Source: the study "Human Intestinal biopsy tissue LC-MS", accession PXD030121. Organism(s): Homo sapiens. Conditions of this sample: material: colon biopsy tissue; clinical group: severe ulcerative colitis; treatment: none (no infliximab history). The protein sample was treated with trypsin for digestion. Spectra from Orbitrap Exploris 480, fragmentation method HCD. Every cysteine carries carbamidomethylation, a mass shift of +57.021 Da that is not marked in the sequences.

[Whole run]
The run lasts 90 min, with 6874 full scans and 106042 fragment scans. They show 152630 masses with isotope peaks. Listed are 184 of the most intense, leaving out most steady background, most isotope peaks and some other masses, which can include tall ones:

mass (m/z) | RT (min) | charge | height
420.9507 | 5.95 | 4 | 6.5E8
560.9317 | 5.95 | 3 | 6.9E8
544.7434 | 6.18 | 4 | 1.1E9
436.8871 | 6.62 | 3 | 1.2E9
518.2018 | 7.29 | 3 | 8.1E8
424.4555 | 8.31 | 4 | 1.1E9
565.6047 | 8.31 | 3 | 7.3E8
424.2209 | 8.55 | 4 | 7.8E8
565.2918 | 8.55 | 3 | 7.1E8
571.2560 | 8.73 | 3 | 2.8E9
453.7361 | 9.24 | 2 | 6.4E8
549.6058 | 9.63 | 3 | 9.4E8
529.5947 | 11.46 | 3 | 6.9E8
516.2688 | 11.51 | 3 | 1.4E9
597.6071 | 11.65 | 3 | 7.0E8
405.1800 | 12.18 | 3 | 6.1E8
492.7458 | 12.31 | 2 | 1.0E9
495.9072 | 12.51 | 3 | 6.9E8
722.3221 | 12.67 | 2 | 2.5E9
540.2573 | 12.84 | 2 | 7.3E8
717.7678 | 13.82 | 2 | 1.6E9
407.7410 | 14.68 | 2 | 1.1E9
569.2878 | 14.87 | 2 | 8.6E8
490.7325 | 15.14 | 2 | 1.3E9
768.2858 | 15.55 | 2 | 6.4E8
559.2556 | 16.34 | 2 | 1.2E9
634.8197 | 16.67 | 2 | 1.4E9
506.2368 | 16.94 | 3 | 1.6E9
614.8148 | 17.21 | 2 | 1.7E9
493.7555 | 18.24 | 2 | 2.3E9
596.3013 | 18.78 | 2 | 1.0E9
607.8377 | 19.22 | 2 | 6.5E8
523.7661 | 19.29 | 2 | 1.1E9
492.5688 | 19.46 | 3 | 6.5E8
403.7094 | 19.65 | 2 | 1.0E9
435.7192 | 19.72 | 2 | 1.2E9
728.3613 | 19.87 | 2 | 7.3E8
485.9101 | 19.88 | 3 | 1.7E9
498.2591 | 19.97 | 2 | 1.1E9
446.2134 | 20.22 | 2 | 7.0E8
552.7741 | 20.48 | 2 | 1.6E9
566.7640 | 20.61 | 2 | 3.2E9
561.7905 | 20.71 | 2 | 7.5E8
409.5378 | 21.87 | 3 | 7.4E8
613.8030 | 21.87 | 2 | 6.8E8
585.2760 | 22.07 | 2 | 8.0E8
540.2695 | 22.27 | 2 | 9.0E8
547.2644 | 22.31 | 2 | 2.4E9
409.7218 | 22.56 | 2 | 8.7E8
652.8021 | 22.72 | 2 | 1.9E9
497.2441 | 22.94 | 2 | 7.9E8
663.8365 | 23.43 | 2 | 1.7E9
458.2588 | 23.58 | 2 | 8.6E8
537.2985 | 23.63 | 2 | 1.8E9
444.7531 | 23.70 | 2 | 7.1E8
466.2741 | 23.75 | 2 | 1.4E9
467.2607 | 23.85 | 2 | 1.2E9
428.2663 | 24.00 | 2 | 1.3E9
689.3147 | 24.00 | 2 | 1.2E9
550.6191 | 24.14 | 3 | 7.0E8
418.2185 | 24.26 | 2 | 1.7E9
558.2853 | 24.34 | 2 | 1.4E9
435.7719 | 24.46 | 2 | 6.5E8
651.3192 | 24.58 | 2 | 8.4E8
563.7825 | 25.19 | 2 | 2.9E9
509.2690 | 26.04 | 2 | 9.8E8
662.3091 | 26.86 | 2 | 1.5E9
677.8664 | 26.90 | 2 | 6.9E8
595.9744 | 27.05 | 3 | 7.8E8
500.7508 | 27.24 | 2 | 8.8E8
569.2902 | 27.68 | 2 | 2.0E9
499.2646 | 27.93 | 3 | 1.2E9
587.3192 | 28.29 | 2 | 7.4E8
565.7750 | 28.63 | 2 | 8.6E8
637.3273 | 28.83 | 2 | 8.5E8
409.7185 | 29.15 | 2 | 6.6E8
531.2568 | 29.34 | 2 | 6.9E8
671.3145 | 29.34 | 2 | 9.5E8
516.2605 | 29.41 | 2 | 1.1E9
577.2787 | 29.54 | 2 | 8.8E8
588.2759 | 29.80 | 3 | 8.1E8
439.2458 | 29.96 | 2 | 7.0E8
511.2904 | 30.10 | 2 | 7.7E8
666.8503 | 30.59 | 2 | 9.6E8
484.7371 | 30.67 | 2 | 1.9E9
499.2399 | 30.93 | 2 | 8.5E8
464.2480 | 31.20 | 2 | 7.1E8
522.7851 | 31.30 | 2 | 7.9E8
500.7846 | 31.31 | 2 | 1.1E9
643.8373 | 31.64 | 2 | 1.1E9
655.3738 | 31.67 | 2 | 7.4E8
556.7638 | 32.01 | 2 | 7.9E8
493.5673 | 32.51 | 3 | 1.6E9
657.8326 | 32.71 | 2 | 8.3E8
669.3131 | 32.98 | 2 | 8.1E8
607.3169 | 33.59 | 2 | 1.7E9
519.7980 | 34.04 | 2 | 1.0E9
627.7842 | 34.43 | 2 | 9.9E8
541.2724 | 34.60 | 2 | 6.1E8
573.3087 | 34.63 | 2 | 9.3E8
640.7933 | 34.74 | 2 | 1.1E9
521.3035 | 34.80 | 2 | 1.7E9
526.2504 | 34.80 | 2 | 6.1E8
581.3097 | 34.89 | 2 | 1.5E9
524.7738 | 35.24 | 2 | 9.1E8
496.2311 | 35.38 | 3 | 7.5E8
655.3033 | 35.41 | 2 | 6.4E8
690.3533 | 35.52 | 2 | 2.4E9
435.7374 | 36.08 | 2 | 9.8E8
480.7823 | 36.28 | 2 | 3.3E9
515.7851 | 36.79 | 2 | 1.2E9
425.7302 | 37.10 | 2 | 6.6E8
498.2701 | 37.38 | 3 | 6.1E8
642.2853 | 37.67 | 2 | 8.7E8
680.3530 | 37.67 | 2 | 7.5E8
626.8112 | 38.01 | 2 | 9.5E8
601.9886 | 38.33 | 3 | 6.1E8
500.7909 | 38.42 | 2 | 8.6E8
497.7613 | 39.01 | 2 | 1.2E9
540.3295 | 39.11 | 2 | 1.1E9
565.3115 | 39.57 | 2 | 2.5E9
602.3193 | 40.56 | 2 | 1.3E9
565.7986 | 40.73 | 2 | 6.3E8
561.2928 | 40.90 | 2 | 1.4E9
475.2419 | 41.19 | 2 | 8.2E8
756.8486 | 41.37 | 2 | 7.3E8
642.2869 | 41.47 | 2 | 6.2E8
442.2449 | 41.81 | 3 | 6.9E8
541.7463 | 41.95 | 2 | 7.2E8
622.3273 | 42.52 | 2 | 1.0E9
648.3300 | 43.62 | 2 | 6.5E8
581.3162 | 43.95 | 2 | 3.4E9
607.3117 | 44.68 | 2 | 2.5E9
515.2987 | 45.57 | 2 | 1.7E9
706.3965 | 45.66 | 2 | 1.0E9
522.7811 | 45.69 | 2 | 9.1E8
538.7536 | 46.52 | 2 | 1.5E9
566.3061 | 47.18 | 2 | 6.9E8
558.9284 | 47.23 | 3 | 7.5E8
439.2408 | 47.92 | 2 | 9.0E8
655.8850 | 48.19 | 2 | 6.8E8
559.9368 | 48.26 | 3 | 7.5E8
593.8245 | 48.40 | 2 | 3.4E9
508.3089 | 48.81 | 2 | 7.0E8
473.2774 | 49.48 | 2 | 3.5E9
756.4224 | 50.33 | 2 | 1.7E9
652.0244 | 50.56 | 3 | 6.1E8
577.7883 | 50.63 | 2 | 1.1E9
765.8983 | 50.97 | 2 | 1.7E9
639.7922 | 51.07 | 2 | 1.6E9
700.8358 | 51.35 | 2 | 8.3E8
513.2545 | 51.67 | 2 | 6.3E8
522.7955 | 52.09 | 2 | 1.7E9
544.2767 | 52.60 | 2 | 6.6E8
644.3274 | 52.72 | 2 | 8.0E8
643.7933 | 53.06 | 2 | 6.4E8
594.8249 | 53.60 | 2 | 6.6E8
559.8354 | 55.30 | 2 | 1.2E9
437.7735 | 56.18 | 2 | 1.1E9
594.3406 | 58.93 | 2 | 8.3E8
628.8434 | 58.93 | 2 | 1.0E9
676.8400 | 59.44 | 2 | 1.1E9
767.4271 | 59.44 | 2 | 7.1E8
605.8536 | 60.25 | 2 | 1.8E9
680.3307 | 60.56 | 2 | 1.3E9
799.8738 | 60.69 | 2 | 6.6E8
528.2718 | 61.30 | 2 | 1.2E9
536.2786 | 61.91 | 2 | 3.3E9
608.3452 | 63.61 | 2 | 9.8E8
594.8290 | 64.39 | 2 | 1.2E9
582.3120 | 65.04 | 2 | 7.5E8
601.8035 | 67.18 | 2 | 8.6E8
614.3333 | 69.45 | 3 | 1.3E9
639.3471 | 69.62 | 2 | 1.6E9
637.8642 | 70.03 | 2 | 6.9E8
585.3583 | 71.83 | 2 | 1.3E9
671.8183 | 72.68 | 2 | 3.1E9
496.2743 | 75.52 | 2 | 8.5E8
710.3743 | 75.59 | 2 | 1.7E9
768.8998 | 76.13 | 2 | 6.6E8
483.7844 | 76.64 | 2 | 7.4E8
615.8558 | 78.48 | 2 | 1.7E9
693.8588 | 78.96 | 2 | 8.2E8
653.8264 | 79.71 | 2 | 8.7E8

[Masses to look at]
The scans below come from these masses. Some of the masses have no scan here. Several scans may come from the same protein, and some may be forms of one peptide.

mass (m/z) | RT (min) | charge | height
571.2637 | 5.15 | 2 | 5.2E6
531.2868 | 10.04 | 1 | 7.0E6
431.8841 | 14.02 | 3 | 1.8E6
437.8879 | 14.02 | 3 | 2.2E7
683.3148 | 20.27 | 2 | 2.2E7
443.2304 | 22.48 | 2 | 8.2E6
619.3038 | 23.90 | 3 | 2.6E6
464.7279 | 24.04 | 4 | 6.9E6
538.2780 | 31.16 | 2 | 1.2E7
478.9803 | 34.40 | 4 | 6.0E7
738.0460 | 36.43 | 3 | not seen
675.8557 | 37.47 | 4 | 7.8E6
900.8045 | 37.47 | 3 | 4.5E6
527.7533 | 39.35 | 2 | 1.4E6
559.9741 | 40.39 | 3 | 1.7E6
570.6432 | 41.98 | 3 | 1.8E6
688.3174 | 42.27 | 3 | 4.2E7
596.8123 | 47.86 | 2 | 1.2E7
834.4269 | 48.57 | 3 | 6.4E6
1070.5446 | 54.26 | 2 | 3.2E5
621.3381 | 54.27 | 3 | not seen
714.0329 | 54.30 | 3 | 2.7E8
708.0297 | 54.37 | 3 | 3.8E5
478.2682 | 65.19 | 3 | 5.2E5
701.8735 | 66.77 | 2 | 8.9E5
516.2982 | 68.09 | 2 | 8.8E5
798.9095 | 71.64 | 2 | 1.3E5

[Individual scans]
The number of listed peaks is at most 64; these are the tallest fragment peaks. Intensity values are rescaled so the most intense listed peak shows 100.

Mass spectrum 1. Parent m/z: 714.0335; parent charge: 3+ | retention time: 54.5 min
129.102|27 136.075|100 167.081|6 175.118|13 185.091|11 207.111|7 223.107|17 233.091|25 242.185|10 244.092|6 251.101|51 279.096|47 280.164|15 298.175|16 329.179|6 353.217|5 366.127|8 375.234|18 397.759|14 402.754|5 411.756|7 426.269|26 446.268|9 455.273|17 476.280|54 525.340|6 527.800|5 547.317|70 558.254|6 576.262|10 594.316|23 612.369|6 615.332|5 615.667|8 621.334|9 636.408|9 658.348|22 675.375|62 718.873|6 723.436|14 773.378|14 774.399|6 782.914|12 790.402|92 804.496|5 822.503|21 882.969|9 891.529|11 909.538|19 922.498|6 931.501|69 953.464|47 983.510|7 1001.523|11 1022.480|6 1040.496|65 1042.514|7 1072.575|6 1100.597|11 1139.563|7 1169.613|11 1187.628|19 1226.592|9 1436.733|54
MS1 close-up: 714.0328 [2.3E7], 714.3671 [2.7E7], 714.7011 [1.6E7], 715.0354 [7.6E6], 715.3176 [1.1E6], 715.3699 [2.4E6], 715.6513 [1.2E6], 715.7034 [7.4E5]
Candidates: {"YDPSLKPLSVSYDQATSLR": "very high, 99%"}
Labelled peaks: immonium Y = 136.075, internal-PS-18 = 167.081, y1 = 175.118, internal-PS = 185.091, internal-LK = 242.185, internal-DQ = 244.092, a2 = 251.101, b2 = 279.096, internal-PSL-18 = 280.164, internal-PSL = 298.175, internal-SYD = 366.127, y3 = 375.234, internal-PSLK = 426.269, y4 = 476.280, y5 = 547.317, b5-18 = 558.254, b5 = 576.262, b11^2 = 594.316, y17^3 = 621.334, internal-PSLKPL = 636.408, y6-17 = 658.348, y6 = 675.375, y13^2 = 718.873, y7-17 = 773.378, y14-17^2 = 774.399, y14^2 = 782.914, y7 = 790.402, y16^2 = 882.969, y17-18^2 = 922.498, y17^2 = 931.501, y8 = 953.464, b9 = 1001.523, y9-18 = 1022.480, y9 = 1040.496, b10 = 1100.597, y10 = 1139.563, b11-18 = 1169.613, b11 = 1187.628, y11 = 1226.592, y13 = 1436.733

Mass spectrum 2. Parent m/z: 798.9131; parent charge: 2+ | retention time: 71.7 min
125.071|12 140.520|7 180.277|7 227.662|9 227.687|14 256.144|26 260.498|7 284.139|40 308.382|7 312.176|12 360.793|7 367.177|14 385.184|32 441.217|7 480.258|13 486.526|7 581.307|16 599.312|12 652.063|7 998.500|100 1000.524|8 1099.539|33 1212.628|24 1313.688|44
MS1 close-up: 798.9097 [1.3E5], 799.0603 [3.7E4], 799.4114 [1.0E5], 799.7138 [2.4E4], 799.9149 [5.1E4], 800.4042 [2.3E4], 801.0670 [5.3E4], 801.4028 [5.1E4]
Candidates: {"PWTLTPEFLAEHR": "very high, 99%"}
Labelled peaks: a2 = 256.144, b2 = 284.139, y2 = 312.176, b3-18 = 367.177, b3 = 385.184, y3 = 441.217, b4-18 = 480.258, b5-18 = 581.307, b5 = 599.312, y8 = 998.500, y9 = 1099.539, y10 = 1212.628, y11 = 1313.688

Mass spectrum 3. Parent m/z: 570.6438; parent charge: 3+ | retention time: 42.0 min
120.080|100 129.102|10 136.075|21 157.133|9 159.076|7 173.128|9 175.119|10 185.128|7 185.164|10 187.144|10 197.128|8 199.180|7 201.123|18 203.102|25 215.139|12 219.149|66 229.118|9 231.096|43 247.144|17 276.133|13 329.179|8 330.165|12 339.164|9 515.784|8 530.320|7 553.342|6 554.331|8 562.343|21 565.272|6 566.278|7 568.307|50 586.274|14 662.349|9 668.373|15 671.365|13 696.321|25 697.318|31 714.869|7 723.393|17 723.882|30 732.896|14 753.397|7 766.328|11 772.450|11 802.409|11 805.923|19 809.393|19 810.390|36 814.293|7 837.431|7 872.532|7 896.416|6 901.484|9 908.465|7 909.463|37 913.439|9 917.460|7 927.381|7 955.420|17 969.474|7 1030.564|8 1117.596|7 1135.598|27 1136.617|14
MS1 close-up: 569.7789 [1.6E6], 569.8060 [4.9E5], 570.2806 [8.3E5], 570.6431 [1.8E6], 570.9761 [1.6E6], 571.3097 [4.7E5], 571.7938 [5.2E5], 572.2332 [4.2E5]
Candidates: {"VFQSLPHENKPLTLS": "very high, 99%"}
Labelled peaks: immonium F = 120.080, y2-18 = 201.123, a2 = 219.149, b2 = 247.144, internal-QSL = 329.179, y5 = 530.320, y10^2 = 568.307, y12^2 = 668.373, y13-18^2 = 723.393, y13-17^2 = 723.882, y7 = 772.450, y14^2 = 805.923, y8 = 901.484, y10-18 = 1117.596, y10 = 1135.598

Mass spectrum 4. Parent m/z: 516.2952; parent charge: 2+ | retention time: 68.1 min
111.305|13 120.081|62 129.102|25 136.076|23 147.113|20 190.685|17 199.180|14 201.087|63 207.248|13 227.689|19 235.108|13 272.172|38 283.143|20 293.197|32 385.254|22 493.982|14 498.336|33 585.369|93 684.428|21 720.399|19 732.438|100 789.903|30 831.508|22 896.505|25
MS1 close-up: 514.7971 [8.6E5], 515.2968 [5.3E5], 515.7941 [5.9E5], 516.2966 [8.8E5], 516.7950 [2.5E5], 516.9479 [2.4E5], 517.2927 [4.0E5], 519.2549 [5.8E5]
Candidates: {"EAVFSLLPR": "very high, 99%"}
Labelled peaks: immonium F = 120.081, b2 = 201.087, internal-FS = 235.108, y2 = 272.172, y3 = 385.254, y4 = 498.336, y5 = 585.369, y6 = 732.438, y7 = 831.508

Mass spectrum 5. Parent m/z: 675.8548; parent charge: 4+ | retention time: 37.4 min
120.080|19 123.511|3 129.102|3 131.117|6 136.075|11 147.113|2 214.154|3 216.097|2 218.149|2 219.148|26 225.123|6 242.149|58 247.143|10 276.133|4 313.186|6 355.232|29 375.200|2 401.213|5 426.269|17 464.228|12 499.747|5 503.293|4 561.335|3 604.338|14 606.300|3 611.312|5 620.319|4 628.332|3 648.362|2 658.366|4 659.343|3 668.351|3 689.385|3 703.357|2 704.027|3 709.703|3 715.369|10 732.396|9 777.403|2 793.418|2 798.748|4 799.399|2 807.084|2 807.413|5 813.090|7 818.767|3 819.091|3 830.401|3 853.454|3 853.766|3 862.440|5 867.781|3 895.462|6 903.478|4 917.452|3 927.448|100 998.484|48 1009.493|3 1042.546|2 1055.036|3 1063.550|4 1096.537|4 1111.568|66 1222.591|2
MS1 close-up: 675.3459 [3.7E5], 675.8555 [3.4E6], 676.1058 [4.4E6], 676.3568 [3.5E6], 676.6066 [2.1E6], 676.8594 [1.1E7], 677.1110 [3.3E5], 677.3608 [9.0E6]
Candidates: {"VFQSLPHENKPLTLSNYQTNK[Carbamyl]AK": "high, 90%"}
Labelled peaks: immonium F = 120.080, y1-18 = 129.102, immonium Y = 136.075, y1 = 147.113, y2 = 218.149, a2 = 219.148, b2 = 247.143, b3 = 375.200, y4 = 503.293, y5 = 604.338, internal-PHENK = 606.300, y6-17 = 715.369, y6 = 732.396, y21^3 = 818.767, y22^3 = 867.781, y7 = 895.462, b16^2 = 903.478, y8 = 1009.493, y18-17^2 = 1055.036, y18^2 = 1063.550, y9 = 1096.537, y19-17^2 = 1111.568

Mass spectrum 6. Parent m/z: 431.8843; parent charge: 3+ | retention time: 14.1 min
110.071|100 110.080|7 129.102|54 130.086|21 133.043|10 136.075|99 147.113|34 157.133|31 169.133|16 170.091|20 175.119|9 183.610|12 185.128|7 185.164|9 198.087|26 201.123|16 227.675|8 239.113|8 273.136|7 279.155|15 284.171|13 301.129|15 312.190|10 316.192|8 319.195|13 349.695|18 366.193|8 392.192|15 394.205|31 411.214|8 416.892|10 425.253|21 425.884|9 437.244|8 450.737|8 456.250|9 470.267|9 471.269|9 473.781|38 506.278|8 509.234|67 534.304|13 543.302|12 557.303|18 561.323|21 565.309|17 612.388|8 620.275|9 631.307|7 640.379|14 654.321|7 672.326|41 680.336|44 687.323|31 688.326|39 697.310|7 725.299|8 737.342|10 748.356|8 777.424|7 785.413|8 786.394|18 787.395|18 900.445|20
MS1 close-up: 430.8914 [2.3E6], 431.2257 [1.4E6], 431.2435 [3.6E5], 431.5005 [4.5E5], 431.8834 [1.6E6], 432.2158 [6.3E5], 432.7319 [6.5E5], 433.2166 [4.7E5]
Candidates: {"QS[Dehydrated]PVDIDTHTAK": "moderate, 75%", "QSPVD[Dehydrated]IDTHTAK": "very low, 10%"}
Labelled peaks for the leading candidate: immonium H = 110.071, y1-18 = 129.102, y1-17 = 130.086, y1 = 147.113, a2 = 170.091, b2 = 198.087, y2-17 = 201.123, y5^2 = 279.155, y3 = 319.195, y10^3 = 366.193, b4 = 394.205, prec-18^3 = 425.884, y4 = 456.250, b5 = 509.234, y5 = 557.303, y6-18 = 654.321, y6 = 672.326, b7 = 737.342, y7 = 785.413, y8 = 900.445

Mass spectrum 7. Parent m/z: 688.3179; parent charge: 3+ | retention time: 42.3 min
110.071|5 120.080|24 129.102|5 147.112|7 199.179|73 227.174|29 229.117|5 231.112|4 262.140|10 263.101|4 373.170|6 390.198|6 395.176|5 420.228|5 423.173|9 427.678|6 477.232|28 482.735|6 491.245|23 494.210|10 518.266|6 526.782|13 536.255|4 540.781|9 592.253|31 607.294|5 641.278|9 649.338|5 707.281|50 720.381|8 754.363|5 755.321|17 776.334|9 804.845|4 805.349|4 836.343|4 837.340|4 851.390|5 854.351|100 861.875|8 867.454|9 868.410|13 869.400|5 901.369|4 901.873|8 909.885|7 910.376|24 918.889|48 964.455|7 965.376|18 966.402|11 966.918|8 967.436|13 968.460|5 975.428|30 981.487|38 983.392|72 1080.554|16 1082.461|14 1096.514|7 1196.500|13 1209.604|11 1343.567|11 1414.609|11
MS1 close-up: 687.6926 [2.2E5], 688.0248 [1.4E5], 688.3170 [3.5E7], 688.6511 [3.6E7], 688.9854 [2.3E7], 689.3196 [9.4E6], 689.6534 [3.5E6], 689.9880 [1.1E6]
Candidates: {"ILNNGHAFNVEFDDSQDK": "very high, 99%"}
Labelled peaks: immonium H = 110.071, immonium F = 120.080, y1-18 = 129.102, y1 = 147.112, a2 = 199.179, b2 = 227.174, internal-VE = 229.117, y2 = 262.140, internal-FD = 263.101, y3-17 = 373.170, y3 = 390.198, internal-NNGH = 423.173, y7^2 = 427.678, y4 = 477.232, b9-17^2 = 482.735, b9^2 = 491.245, b10^2 = 540.781, y5 = 592.253, b6 = 649.338, y6 = 707.281, b7 = 720.381, y13^2 = 776.334, y14^2 = 804.845, y14^2 M+1 = 805.349, y7-18 = 836.343, y7-18 M+1 = 837.340, y7 = 854.351, y15^2 = 861.875, b8 = 867.454, y16-18^2 = 909.885, y16-17^2 = 910.376, y16^2 = 918.889, b9-17 = 964.455, y8-18 = 965.376, y17-17^2 = 966.918, y17^2 = 975.428, b9 = 981.487, y8 = 983.392, b10 = 1080.554, y9 = 1082.461, y10 = 1196.500, b11 = 1209.604, y11 = 1343.567, y12 = 1414.609

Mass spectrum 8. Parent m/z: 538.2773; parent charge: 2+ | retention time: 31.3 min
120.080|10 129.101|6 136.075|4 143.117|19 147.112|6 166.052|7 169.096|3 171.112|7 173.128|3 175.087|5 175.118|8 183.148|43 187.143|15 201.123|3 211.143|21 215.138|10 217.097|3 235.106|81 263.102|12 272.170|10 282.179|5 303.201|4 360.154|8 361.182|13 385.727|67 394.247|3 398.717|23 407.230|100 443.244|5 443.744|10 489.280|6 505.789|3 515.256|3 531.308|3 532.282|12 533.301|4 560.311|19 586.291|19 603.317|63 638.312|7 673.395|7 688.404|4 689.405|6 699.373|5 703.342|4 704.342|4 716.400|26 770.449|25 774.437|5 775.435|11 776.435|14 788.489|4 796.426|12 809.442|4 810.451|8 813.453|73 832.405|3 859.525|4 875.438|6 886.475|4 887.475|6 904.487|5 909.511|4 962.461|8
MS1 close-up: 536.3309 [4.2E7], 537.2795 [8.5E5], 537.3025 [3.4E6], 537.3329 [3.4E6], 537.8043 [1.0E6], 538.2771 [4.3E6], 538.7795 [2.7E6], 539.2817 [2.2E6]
Candidates: {"DFPIAK[Carbamyl]GER": "high, 90%"}
Labelled peaks: immonium F = 120.080, y1 = 175.118, internal-PI-28 = 183.148, internal-PI = 211.143, a2 = 235.106, b2 = 263.102, internal-PIA = 282.179, b3 = 360.154, y3 = 361.182, y7-17^2 = 398.717, y7^2 = 407.230, y4-17 = 515.256, y4 = 532.282, y5-17 = 586.291, y5 = 603.317, y6-17 = 699.373, y6 = 716.400, y7-17 = 796.426, y7 = 813.453

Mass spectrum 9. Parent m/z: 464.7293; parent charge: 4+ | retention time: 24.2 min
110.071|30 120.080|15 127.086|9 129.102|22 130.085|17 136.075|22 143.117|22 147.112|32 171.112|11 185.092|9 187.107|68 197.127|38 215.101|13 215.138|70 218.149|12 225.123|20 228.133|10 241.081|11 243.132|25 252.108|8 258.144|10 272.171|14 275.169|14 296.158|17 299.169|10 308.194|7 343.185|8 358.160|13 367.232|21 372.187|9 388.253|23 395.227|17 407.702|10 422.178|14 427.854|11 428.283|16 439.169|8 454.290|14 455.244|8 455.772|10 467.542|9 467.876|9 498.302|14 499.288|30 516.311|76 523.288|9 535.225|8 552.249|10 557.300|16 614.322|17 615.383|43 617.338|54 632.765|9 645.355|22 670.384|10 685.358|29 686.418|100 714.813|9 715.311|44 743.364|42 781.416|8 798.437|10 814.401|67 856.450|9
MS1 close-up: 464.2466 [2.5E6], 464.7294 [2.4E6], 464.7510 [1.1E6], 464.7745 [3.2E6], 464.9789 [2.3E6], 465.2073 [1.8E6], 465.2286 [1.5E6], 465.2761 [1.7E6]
Candidates: {"HNGPEHWHK[Carbamyl]DFPIAK": "very low, 35%"}
Labelled peaks: immonium H = 110.071, immonium F = 120.080, y1-18 = 129.102, y1-17 = 130.085, y1 = 147.112, y2 = 218.149, b2 = 252.108, b10^3 = 427.854, y4 = 428.283, b5 = 535.225, b10-17^2 = 632.765, b11^2 = 714.813

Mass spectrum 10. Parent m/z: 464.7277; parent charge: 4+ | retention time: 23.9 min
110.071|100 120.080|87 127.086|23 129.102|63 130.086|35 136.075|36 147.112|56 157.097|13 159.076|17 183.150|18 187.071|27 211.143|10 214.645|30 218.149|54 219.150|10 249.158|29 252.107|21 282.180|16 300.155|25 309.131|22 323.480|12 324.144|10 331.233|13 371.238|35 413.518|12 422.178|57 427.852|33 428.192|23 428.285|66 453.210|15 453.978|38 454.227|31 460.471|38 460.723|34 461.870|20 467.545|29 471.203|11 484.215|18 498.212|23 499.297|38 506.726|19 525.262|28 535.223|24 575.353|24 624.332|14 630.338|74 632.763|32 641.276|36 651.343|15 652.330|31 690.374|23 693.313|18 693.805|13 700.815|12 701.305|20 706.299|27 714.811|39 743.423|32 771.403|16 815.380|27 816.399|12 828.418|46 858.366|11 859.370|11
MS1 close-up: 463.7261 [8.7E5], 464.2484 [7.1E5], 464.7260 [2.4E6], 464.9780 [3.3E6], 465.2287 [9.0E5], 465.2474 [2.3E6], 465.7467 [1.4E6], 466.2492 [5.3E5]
Candidates: {"HNGPEHWHK[Carbamyl]DFPIAK": "high, 90%"}
Labelled peaks: immonium H = 110.071, immonium F = 120.080, y1-18 = 129.102, y1-17 = 130.086, y1 = 147.112, internal-PI-28 = 183.150, internal-PI = 211.143, y4^2 = 214.645, y2 = 218.149, y2 M+1 = 219.150, b2 = 252.107, internal-PIA = 282.180, b3 = 309.131, internal-HW = 324.144, y3 = 331.233, b10^3 = 427.852, y4 = 428.285, prec-17^4 = 460.471, prec-17^4 M+1 = 460.723, b8^2 = 498.212, b5 = 535.223, y5 = 575.353, b10-17^2 = 632.763, b10^2 = 641.276, y10-18^2 = 652.330, y6 = 690.374, b11-17^2 = 706.299, b11^2 = 714.811, b7 = 858.366, b7 M+1 = 859.370

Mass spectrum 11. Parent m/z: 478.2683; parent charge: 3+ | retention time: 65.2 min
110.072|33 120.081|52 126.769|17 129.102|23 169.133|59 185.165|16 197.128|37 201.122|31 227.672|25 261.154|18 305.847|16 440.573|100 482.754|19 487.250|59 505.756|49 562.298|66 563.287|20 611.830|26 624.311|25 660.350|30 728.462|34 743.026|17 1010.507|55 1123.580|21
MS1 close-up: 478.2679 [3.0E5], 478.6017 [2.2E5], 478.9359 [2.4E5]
Candidates: {"IPVLSWIHPENK": "very high, 99%"}
Labelled peaks: immonium H = 110.072, y1-18 = 129.102, internal-PV-28 = 169.133, internal-PV = 197.128, internal-LS = 201.122, y2 = 261.154, y11^3 = 440.573, y4 = 487.250, y8^2 = 505.756, y9^2 = 562.298, y10^2 = 611.830, y5 = 624.311, y11^2 = 660.350, y8 = 1010.507, y9 = 1123.580

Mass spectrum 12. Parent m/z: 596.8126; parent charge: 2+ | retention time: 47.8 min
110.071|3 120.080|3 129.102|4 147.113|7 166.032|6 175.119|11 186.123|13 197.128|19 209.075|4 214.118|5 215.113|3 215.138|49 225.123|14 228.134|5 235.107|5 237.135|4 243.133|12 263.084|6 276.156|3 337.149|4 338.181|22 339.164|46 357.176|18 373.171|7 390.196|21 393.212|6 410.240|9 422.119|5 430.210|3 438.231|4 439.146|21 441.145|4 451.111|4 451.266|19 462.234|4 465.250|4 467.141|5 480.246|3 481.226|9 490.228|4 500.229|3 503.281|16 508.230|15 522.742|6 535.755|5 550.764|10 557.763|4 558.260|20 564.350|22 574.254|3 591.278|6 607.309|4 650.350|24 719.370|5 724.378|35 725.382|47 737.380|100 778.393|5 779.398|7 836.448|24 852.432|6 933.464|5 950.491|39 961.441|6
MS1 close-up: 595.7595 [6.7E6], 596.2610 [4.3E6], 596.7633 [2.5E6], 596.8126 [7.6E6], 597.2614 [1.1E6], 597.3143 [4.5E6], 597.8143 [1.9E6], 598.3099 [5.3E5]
Candidates: {"ELNVSFINEK": "very high, 99%"}
Labelled peaks: immonium F = 120.080, y1-18 = 129.102, y1 = 147.113, internal-NV-28 = 186.123, internal-NV = 214.118, a2 = 215.138, b2-18 = 225.123, internal-LN = 228.134, internal-SF = 235.107, b2 = 243.133, y2 = 276.156, b3-18 = 339.164, b3 = 357.176, y3-17 = 373.171, y3 = 390.196, b4-18 = 438.231, internal-SFIN = 462.234, y4 = 503.281, y5 = 650.350, y6-18 = 719.370, y6 = 737.380, y7 = 836.448, y8-17 = 933.464, y8 = 950.491

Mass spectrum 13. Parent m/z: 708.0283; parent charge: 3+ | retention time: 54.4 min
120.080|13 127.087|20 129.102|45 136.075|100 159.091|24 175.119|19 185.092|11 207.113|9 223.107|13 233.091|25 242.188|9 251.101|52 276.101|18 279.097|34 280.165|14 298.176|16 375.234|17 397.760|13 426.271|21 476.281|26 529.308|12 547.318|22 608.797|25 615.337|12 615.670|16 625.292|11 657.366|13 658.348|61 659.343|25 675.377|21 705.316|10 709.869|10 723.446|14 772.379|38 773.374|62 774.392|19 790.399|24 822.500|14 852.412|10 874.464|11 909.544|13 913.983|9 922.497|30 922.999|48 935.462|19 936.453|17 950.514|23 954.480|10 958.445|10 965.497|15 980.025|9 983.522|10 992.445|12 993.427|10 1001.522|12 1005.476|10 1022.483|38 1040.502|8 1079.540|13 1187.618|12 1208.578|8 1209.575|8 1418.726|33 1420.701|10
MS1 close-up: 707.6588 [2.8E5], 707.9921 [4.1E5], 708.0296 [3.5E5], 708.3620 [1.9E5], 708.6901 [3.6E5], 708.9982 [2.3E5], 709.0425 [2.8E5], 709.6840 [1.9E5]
Candidates: {"YDPSLKPLSVSYD[Dehydrated]QATSLR": "very low, 35%", "YDPSLKPLSVS[Dehydrated]YDQATSLR": "very low, 20%"}
Labelled peaks for the leading candidate: immonium Y = 136.075, y1 = 175.119, internal-PS = 185.092, internal-LK = 242.188, a2 = 251.101, b2 = 279.097, internal-PSL-18 = 280.165, internal-PSL = 298.176, y3 = 375.234, internal-PSLK = 426.271, y4 = 476.281, y5-18 = 529.308, y5 = 547.318, y17^3 = 615.337, y17^3 M+1 = 615.670, y6-18 = 657.366, y6-17 = 658.348, y6 = 675.377, y13^2 = 709.869, y17-17^2 = 913.983, y17^2 = 922.497, y17^2 M+1 = 922.999, y8 = 935.462, y18^2 = 980.025, b9-18 = 983.522, b9 = 1001.522, y9-17 = 1005.476, y9 = 1022.483, b11 = 1187.618, y11 = 1208.578, y11 M+1 = 1209.575, y13 = 1418.726

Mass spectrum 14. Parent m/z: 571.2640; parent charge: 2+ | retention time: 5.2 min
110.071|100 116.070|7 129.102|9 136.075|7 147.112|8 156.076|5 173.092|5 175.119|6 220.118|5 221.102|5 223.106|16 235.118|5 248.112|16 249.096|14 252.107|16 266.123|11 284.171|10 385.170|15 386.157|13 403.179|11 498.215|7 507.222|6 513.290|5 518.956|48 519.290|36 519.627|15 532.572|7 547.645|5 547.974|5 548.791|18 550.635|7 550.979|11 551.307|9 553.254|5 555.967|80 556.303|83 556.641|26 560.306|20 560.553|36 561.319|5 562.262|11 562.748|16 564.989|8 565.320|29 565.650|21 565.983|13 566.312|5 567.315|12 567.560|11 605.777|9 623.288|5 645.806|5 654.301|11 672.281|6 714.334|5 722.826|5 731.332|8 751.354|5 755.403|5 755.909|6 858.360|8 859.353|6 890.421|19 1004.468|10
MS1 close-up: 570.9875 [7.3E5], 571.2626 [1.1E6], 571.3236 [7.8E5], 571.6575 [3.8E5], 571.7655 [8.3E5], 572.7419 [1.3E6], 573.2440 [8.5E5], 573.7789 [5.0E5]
Compared with scan 10, this peptide measures about 714.37 Da lighter. The peaks in common include that scan's b2, b7, b8^2 and y1.
Candidates: {"HNGPEHWHK": "very high, 99%"}
Labelled peaks: immonium H = 110.071, y1-18 = 129.102, y1 = 147.112, b2 = 252.107, y2 = 284.171, b8^2 = 498.215, prec-18^2 = 562.262, prec-17^2 = 562.748, b6 = 672.281, b7 = 858.360, y7 = 890.421, y8 = 1004.468

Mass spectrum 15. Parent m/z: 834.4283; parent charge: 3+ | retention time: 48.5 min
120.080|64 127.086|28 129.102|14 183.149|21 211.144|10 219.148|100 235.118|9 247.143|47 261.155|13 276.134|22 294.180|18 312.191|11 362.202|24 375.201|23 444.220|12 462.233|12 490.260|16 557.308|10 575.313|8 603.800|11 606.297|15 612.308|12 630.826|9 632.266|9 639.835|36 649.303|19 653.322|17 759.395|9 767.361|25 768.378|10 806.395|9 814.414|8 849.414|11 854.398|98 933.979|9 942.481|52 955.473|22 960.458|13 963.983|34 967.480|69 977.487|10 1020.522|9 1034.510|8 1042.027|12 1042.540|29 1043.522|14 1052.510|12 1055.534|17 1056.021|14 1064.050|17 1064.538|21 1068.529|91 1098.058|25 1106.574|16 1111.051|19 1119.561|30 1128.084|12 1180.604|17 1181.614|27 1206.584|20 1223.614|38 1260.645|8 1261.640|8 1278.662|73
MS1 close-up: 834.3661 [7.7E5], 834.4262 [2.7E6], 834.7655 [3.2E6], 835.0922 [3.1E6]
Compared with scan 5, this peptide measures about 199.13 Da lighter. Shared peaks include scan 5's b2 and b3. Moved by the same mass, divided by the ion's charge: scan 5's y18^2 to 963.983 (y16^2 here).
Candidates: {"VFQSLPHENK[Carbamyl]PLTLSNYQTNK": "high, 90%"}
Labelled peaks: immonium F = 120.080, y1-18 = 129.102, internal-LP-28 = 183.149, internal-LP = 211.144, a2 = 219.148, internal-PH = 235.118, b2 = 247.143, y2 = 261.155, internal-FQ = 276.134, internal-PLT-18 = 294.180, internal-PLT = 312.191, y3 = 362.202, b3 = 375.201, b4-18 = 444.220, b4 = 462.233, y4 = 490.260, b5-18 = 557.308, b5 = 575.313, b10-17^2 = 603.800, b10^2 = 612.308, y11-18^2 = 630.826, y11^2 = 639.835, internal-PHENK[Carbamyl] = 649.303, y5 = 653.322, y6 = 767.361, y7 = 854.398, y16-17^2 = 955.473, y16^2 = 963.983, y8 = 967.480, y17^2 = 1020.522, b9-18 = 1034.510, b9 = 1052.510, y18-17^2 = 1055.534, y18^2 = 1064.050, y9 = 1068.529, y19-17^2 = 1119.561, y10 = 1181.614, b10-17 = 1206.584, b10 = 1223.614, y11-18 = 1260.645, y11-17 = 1261.640, y11 = 1278.662

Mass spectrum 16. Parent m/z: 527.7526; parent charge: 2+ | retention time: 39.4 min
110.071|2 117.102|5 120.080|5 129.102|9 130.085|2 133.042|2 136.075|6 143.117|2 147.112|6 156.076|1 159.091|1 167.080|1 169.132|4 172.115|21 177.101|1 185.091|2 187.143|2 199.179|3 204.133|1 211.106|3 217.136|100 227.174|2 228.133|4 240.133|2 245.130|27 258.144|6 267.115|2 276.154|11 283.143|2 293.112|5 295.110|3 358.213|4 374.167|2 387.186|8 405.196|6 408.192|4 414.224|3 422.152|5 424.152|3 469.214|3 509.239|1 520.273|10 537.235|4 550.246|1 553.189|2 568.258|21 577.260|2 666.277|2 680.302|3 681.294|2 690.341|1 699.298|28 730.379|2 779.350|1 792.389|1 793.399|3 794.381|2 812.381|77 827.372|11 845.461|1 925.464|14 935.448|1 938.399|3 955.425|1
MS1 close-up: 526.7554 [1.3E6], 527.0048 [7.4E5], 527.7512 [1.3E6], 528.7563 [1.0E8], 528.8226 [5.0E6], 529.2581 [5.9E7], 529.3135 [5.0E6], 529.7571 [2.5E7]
Candidates: {"VQFCPFEK": "high, 90%"}
Labelled peaks: immonium F = 120.080, y1-18 = 129.102, y1-17 = 130.085, immonium C(cam) = 133.042, y1 = 147.112, b2-17 = 211.106, b2 = 228.133, y2-18 = 258.144, y2 = 276.154, y7-18^2 = 469.214, y4 = 520.273, y5 = 680.302, b6 = 779.350, y6 = 827.372, y7-17 = 938.399, y7 = 955.425

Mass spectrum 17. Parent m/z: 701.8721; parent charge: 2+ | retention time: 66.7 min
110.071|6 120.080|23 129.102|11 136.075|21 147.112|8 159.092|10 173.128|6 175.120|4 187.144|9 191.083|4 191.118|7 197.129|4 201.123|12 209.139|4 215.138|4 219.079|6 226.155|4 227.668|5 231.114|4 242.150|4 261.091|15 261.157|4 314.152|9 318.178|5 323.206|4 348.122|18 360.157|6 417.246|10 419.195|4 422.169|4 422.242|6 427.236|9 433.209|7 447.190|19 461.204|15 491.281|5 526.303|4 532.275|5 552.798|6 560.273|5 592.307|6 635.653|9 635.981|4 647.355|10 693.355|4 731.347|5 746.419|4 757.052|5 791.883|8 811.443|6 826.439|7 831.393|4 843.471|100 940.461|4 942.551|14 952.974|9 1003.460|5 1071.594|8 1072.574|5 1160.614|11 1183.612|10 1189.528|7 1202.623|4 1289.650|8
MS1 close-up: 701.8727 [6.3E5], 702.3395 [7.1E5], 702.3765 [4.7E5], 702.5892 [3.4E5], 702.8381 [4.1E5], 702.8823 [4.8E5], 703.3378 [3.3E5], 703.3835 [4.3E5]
Candidates: {"ISMEVPVMVVNGK": "very high, 99%"}
Labelled peaks: y1-18 = 129.102, y1 = 147.112, a2 = 173.128, internal-SM-28 = 191.083, internal-VP = 197.129, b2 = 201.123, internal-SM = 219.079, internal-VM = 231.114, internal-ME = 261.091, b3-18 = 314.152, y3 = 318.178, internal-SME = 348.122, internal-MEV = 360.157, y4 = 417.246, y8^2 = 422.242, internal-VPVM = 427.236, a4 = 433.209, internal-SMEV = 447.190, b4 = 461.204, internal-PVMVV = 526.303, a5 = 532.275, b5 = 560.273, y6 = 647.355, prec-17^2 = 693.355, y7 = 746.419, y8-17 = 826.439, y8 = 843.471, y9 = 942.551, y10 = 1071.594, y11 = 1202.623, y12 = 1289.650

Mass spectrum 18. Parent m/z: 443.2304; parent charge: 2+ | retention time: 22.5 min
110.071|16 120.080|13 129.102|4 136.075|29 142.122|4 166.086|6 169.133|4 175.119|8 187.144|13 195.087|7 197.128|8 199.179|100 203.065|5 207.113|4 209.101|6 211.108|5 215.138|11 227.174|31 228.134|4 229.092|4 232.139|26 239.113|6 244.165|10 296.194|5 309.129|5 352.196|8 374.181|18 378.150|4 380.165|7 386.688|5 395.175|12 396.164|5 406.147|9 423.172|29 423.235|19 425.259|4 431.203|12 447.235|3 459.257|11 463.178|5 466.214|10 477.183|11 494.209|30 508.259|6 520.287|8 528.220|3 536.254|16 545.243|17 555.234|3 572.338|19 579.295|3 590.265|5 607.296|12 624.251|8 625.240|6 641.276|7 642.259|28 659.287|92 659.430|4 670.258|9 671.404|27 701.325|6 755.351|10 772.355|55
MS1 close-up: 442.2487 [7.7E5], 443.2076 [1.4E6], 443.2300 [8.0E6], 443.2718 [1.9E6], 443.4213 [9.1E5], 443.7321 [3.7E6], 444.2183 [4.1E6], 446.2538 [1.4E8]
Relative to scan 7, this peptide measures about 1177.49 Da lighter. The peaks in common include scan 7's b2. Moved by the same mass, divided by the ion's charge: that scan's y11 to 166.086 (y1 here), y17^2 to 386.688 (y7^2 here).
Candidates: {"ILNNGHAF": "very high, 99%"}
Labelled peaks: immonium H = 110.071, immonium F = 120.080, y1 = 166.086, a2 = 199.179, b2 = 227.174, internal-NGH = 309.129, y3 = 374.181, internal-NGHA = 380.165, y7^2 = 386.688, internal-NNGH = 423.172, y4 = 431.203, y5-17 = 528.220, y5 = 545.243, y6-17 = 642.259, y6 = 659.287, y7-17 = 755.351

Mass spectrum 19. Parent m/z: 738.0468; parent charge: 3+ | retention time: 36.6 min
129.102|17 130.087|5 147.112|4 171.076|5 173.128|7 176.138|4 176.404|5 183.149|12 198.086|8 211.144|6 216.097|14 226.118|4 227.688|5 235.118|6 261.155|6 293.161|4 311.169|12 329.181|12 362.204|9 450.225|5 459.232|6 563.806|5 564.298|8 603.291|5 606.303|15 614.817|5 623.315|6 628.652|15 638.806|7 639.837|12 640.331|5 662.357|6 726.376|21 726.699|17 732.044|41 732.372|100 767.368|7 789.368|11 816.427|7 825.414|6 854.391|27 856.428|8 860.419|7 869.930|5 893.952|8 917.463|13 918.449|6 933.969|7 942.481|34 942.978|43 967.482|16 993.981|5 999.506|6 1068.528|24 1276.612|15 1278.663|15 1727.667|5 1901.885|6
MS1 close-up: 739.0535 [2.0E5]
Against scan 15, this peptide measures about 289.14 Da lighter. Shared peaks include scan 15's y2, y3, y6, y7, y8, y9, y11 and y11^2.
Candidates: {"QSLPHENKPLTLSNYQTNK": "very high, 99%"}
Labelled peaks: y1-18 = 129.102, y1-17 = 130.087, y1 = 147.112, internal-LP-28 = 183.149, b2-18 = 198.086, internal-LP = 211.144, b2 = 216.097, internal-PH = 235.118, y2 = 261.155, b3-18 = 311.169, b3 = 329.181, y3 = 362.204, b8-17^2 = 459.232, b10-18^2 = 563.806, b10-17^2 = 564.298, b11-17^2 = 614.817, y16^3 = 628.652, y11^2 = 639.837, prec-18^3 = 732.044, prec-17^3 = 732.372, y6 = 767.368, y14-18^2 = 816.427, y7 = 854.391, y15^2 = 893.952, y16-17^2 = 933.969, y16^2 = 942.481, y16^2 M+1 = 942.978, y8 = 967.482, y9 = 1068.528, y11 = 1278.663

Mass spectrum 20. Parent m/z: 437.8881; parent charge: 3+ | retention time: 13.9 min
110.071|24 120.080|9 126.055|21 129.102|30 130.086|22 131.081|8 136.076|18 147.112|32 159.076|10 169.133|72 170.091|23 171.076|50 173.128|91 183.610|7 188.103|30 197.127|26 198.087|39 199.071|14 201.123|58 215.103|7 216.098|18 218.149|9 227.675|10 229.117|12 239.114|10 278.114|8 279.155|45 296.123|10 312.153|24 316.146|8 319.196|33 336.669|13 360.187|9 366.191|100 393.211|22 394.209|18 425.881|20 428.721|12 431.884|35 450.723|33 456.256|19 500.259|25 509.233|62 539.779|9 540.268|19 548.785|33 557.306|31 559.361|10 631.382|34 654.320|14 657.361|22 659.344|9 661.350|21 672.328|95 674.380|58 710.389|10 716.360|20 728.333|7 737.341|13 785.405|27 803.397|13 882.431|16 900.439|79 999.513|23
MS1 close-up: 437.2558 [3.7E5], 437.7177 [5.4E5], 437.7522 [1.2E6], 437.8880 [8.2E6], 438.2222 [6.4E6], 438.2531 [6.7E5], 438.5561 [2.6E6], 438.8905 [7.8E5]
Candidates: {"QSPVDIDTHTAK": "very high, 99%"}
Labelled peaks: immonium H = 110.071, y1-18 = 129.102, y1-17 = 130.086, y1 = 147.112, internal-PV-28 = 169.133, a2 = 188.103, internal-PV = 197.127, b2-18 = 198.087, b2-17 = 199.071, y2-17 = 201.123, internal-VD = 215.103, b2 = 216.098, y2 = 218.149, internal-DI = 229.117, internal-TH = 239.114, y5^2 = 279.155, b3-17 = 296.123, internal-PVD = 312.153, y3 = 319.196, y6^2 = 336.669, y10^3 = 366.191, y7^2 = 393.211, b4-18 = 394.209, prec-18^3 = 431.884, y8^2 = 450.723, y4 = 456.256, y9^2 = 500.259, b5-18 = 509.233, y10-18^2 = 539.779, internal-PVDID = 540.268, y10^2 = 548.785, y5 = 557.306, y6-18 = 654.320, y6 = 672.328, b7-18 = 737.341, y7 = 785.405, y8-18 = 882.431, y8 = 900.439, y9 = 999.513

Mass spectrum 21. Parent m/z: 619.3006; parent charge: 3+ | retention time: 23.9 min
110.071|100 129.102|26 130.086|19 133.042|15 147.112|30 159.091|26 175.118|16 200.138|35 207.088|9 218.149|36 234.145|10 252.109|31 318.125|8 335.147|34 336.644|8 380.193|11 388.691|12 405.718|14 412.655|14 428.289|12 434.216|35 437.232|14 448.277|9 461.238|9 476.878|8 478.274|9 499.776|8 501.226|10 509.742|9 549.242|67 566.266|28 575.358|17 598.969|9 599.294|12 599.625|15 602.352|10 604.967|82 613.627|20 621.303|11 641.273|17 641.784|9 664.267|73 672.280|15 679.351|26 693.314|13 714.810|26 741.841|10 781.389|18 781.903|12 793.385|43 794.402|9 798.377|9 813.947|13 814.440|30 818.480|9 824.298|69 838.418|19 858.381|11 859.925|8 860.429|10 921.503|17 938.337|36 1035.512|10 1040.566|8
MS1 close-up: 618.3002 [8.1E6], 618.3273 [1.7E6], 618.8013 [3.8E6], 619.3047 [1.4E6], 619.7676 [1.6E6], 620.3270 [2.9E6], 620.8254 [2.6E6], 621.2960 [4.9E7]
The same neutral mass as scan 10, in a different charge state and at about the same time. Shared peaks include scan 10's b2, b10^2, b11^2, y1, y2, y4 and y5.
Candidates: {"HNGPEHWHK[Carbamyl]DFPIAK": "moderate, 65%"}
Labelled peaks: immonium H = 110.071, y1-18 = 129.102, y1-17 = 130.086, y1 = 147.112, immonium W = 159.091, y2-18 = 200.138, y2 = 218.149, b2 = 252.109, b6^2 = 336.644, y4 = 428.289, y8^2 = 499.776, y5 = 575.358, prec-17^3 = 613.627, b10^2 = 641.273, b6 = 672.280, b11^2 = 714.810, y13-17^2 = 794.402, y14^2 = 859.925, y14^2 M+1 = 860.429

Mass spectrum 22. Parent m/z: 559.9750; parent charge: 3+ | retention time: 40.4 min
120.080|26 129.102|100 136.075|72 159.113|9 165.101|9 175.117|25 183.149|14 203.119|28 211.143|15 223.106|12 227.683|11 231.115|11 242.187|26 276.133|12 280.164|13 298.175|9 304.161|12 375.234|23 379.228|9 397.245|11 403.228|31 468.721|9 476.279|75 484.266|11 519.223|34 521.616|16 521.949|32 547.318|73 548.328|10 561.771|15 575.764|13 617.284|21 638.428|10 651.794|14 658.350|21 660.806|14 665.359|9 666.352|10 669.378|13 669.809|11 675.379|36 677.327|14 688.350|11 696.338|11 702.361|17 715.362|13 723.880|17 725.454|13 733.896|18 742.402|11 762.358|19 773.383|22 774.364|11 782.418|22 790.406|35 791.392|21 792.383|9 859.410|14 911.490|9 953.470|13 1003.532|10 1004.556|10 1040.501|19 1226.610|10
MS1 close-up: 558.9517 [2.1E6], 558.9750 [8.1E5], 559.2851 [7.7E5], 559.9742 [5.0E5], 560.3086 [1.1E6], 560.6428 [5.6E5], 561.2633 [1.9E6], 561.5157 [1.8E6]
Compared with scan 1, the neutral mass is about 462.18 Da lighter. The peaks in common include that scan's y3, y4, y5, y6, y7, y8, y9 and y11. Shifted by that mass: that scan's b10 to 638.428 (b6 here), b11 to 725.454 (b7 here).
Candidates: {"LKPLSVSYDQATSLR": "very high, 99%"}
Labelled peaks: immonium Y = 136.075, y1 = 175.117, b2 = 242.187, internal-PLS-18 = 280.164, internal-PLS = 298.175, y3 = 375.234, internal-PLSV = 397.245, y8-17^2 = 468.721, y4 = 476.279, y5 = 547.318, y10-17^2 = 561.771, b6 = 638.428, y6-17 = 658.350, y6 = 675.379, b7 = 725.454, y7-17 = 773.383, y7 = 790.406, y8 = 953.470, b9 = 1003.532, y9 = 1040.501, y11 = 1226.610

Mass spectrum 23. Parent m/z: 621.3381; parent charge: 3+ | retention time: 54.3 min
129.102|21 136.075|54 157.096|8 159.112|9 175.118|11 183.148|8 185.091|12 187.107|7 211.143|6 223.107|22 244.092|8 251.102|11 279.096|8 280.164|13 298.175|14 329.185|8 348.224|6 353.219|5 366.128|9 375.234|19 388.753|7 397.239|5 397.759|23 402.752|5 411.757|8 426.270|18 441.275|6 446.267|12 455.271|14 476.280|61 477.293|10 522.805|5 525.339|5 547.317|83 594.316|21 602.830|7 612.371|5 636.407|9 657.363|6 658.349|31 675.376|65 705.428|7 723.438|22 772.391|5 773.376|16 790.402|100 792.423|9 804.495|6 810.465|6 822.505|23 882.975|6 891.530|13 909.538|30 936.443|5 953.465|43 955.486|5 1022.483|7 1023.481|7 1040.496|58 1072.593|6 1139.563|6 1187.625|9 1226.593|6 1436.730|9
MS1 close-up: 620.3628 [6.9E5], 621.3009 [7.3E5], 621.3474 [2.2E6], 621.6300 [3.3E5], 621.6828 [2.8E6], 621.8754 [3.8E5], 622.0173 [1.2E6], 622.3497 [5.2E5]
Compared with scan 22, the neutral mass is about 184.09 Da heavier. Shared peaks include that scan's y3, y4, y5, y6, y7, y8, y9 and y11. Moved by the same mass: that scan's b2 to 426.270 (b4 here), b6 to 822.505 (b8 here), b7 to 909.538 (b9 here), b9 to 1187.625 (b11 here).
Candidates: {"PSLKPLSVSYDQATSLR": "very high, 99%"}
Labelled peaks: immonium Y = 136.075, a2 = 157.096, internal-SV-28 = 159.112, y1 = 175.118, internal-PL-28 = 183.148, b2 = 185.091, internal-SV = 187.107, internal-PL = 211.143, internal-SY-28 = 223.107, internal-DQ = 244.092, internal-SY = 251.102, internal-YD = 279.096, b3-18 = 280.164, b3 = 298.175, y6-18^2 = 329.185, b7-18^2 = 353.219, internal-SYD = 366.128, y3 = 375.234, b8-18^2 = 402.752, b8^2 = 411.757, b4 = 426.270, b9-18^2 = 446.267, b9^2 = 455.271, y4 = 476.280, y5 = 547.317, b11^2 = 594.316, b6 = 636.407, y6-18 = 657.363, b12^2 = 658.349, y6 = 675.376, b7-18 = 705.428, b7 = 723.438, y7-18 = 772.391, y7-17 = 773.376, y7 = 790.402, b8-18 = 804.495, b8 = 822.505, y16^2 = 882.975, b9-18 = 891.530, b9 = 909.538, y8-17 = 936.443, y8 = 953.465, y9-18 = 1022.483, y9-18 M+1 = 1023.481, y9 = 1040.496, b10 = 1072.593, y10 = 1139.563, b11 = 1187.625, y11 = 1226.593, y13 = 1436.730

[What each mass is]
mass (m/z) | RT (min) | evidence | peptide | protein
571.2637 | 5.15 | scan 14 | HNGPEHWHK | CA2
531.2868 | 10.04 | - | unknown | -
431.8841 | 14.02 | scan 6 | QS[Dehydrated]PVDIDTHTAK (site uncertain) | CA2
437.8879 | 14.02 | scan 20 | QSPVDIDTHTAK | CA2
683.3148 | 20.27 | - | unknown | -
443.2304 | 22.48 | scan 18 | ILNNGHAF | CA2
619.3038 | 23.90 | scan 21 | HNGPEHWHK[Carbamyl]DFPIAK (uncertain) | CA2, if the peptide is right
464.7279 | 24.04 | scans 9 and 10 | HNGPEHWHK[Carbamyl]DFPIAK | CA2
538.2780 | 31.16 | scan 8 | DFPIAK[Carbamyl]GER | CA2
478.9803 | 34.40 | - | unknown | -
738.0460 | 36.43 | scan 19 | QSLPHENKPLTLSNYQTNK | CSTB
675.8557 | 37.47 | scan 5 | VFQSLPHENKPLTLSNYQTNK[Carbamyl]AK | CSTB
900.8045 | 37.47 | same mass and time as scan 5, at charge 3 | VFQSLPHENKPLTLSNYQTNK[Carbamyl]AK | CSTB
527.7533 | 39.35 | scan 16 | VQFCPFEK | MRPL53
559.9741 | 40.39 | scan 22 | LKPLSVSYDQATSLR | CA2
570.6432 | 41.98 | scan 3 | VFQSLPHENKPLTLS | CSTB
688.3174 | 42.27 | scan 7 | ILNNGHAFNVEFDDSQDK | CA2
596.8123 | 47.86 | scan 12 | ELNVSFINEK | PCYT1A (or a close relative)
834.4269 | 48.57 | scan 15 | VFQSLPHENK[Carbamyl]PLTLSNYQTNK | CSTB
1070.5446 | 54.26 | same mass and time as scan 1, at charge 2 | YDPSLKPLSVSYDQATSLR | CA2
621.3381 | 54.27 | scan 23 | PSLKPLSVSYDQATSLR | CA2
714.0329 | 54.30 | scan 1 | YDPSLKPLSVSYDQATSLR | CA2
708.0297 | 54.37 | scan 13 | YDPSLKPLSVSYD[Dehydrated]QATSLR (only a guess) | CA2, if the peptide is right
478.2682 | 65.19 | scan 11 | IPVLSWIHPENK | MTM1
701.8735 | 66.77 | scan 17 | ISMEVPVMVVNGK | ADD3
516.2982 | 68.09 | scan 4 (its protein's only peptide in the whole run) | EAVFSLLPR | EOGT (rests on one peptide)
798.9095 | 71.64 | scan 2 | PWTLTPEFLAEHR | PCYT1A

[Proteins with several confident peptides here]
- Scans 1, 6, 7, 8, 10, 14, 18, 20, 22 and 23: 9 peptides of Carbonic anhydrase 2 (CA2, P00918). These scans cover residues 10-76 of its 260 residues. Scans 9, 13 and 21 may belong here too.
- Scans 2 and 12: 2 peptides of Choline-phosphate cytidylyltransferase A (PCYT1A, P49585). These scans cover residues 150-162 and 229-238 of its 367 residues. 1 of the peptides could also come from a close relative.
- Scans 3, 5, 15 and 19: 4 peptides of Cystatin-B (CSTB, P04080). These scans cover residues 69-91 of its 98 residues.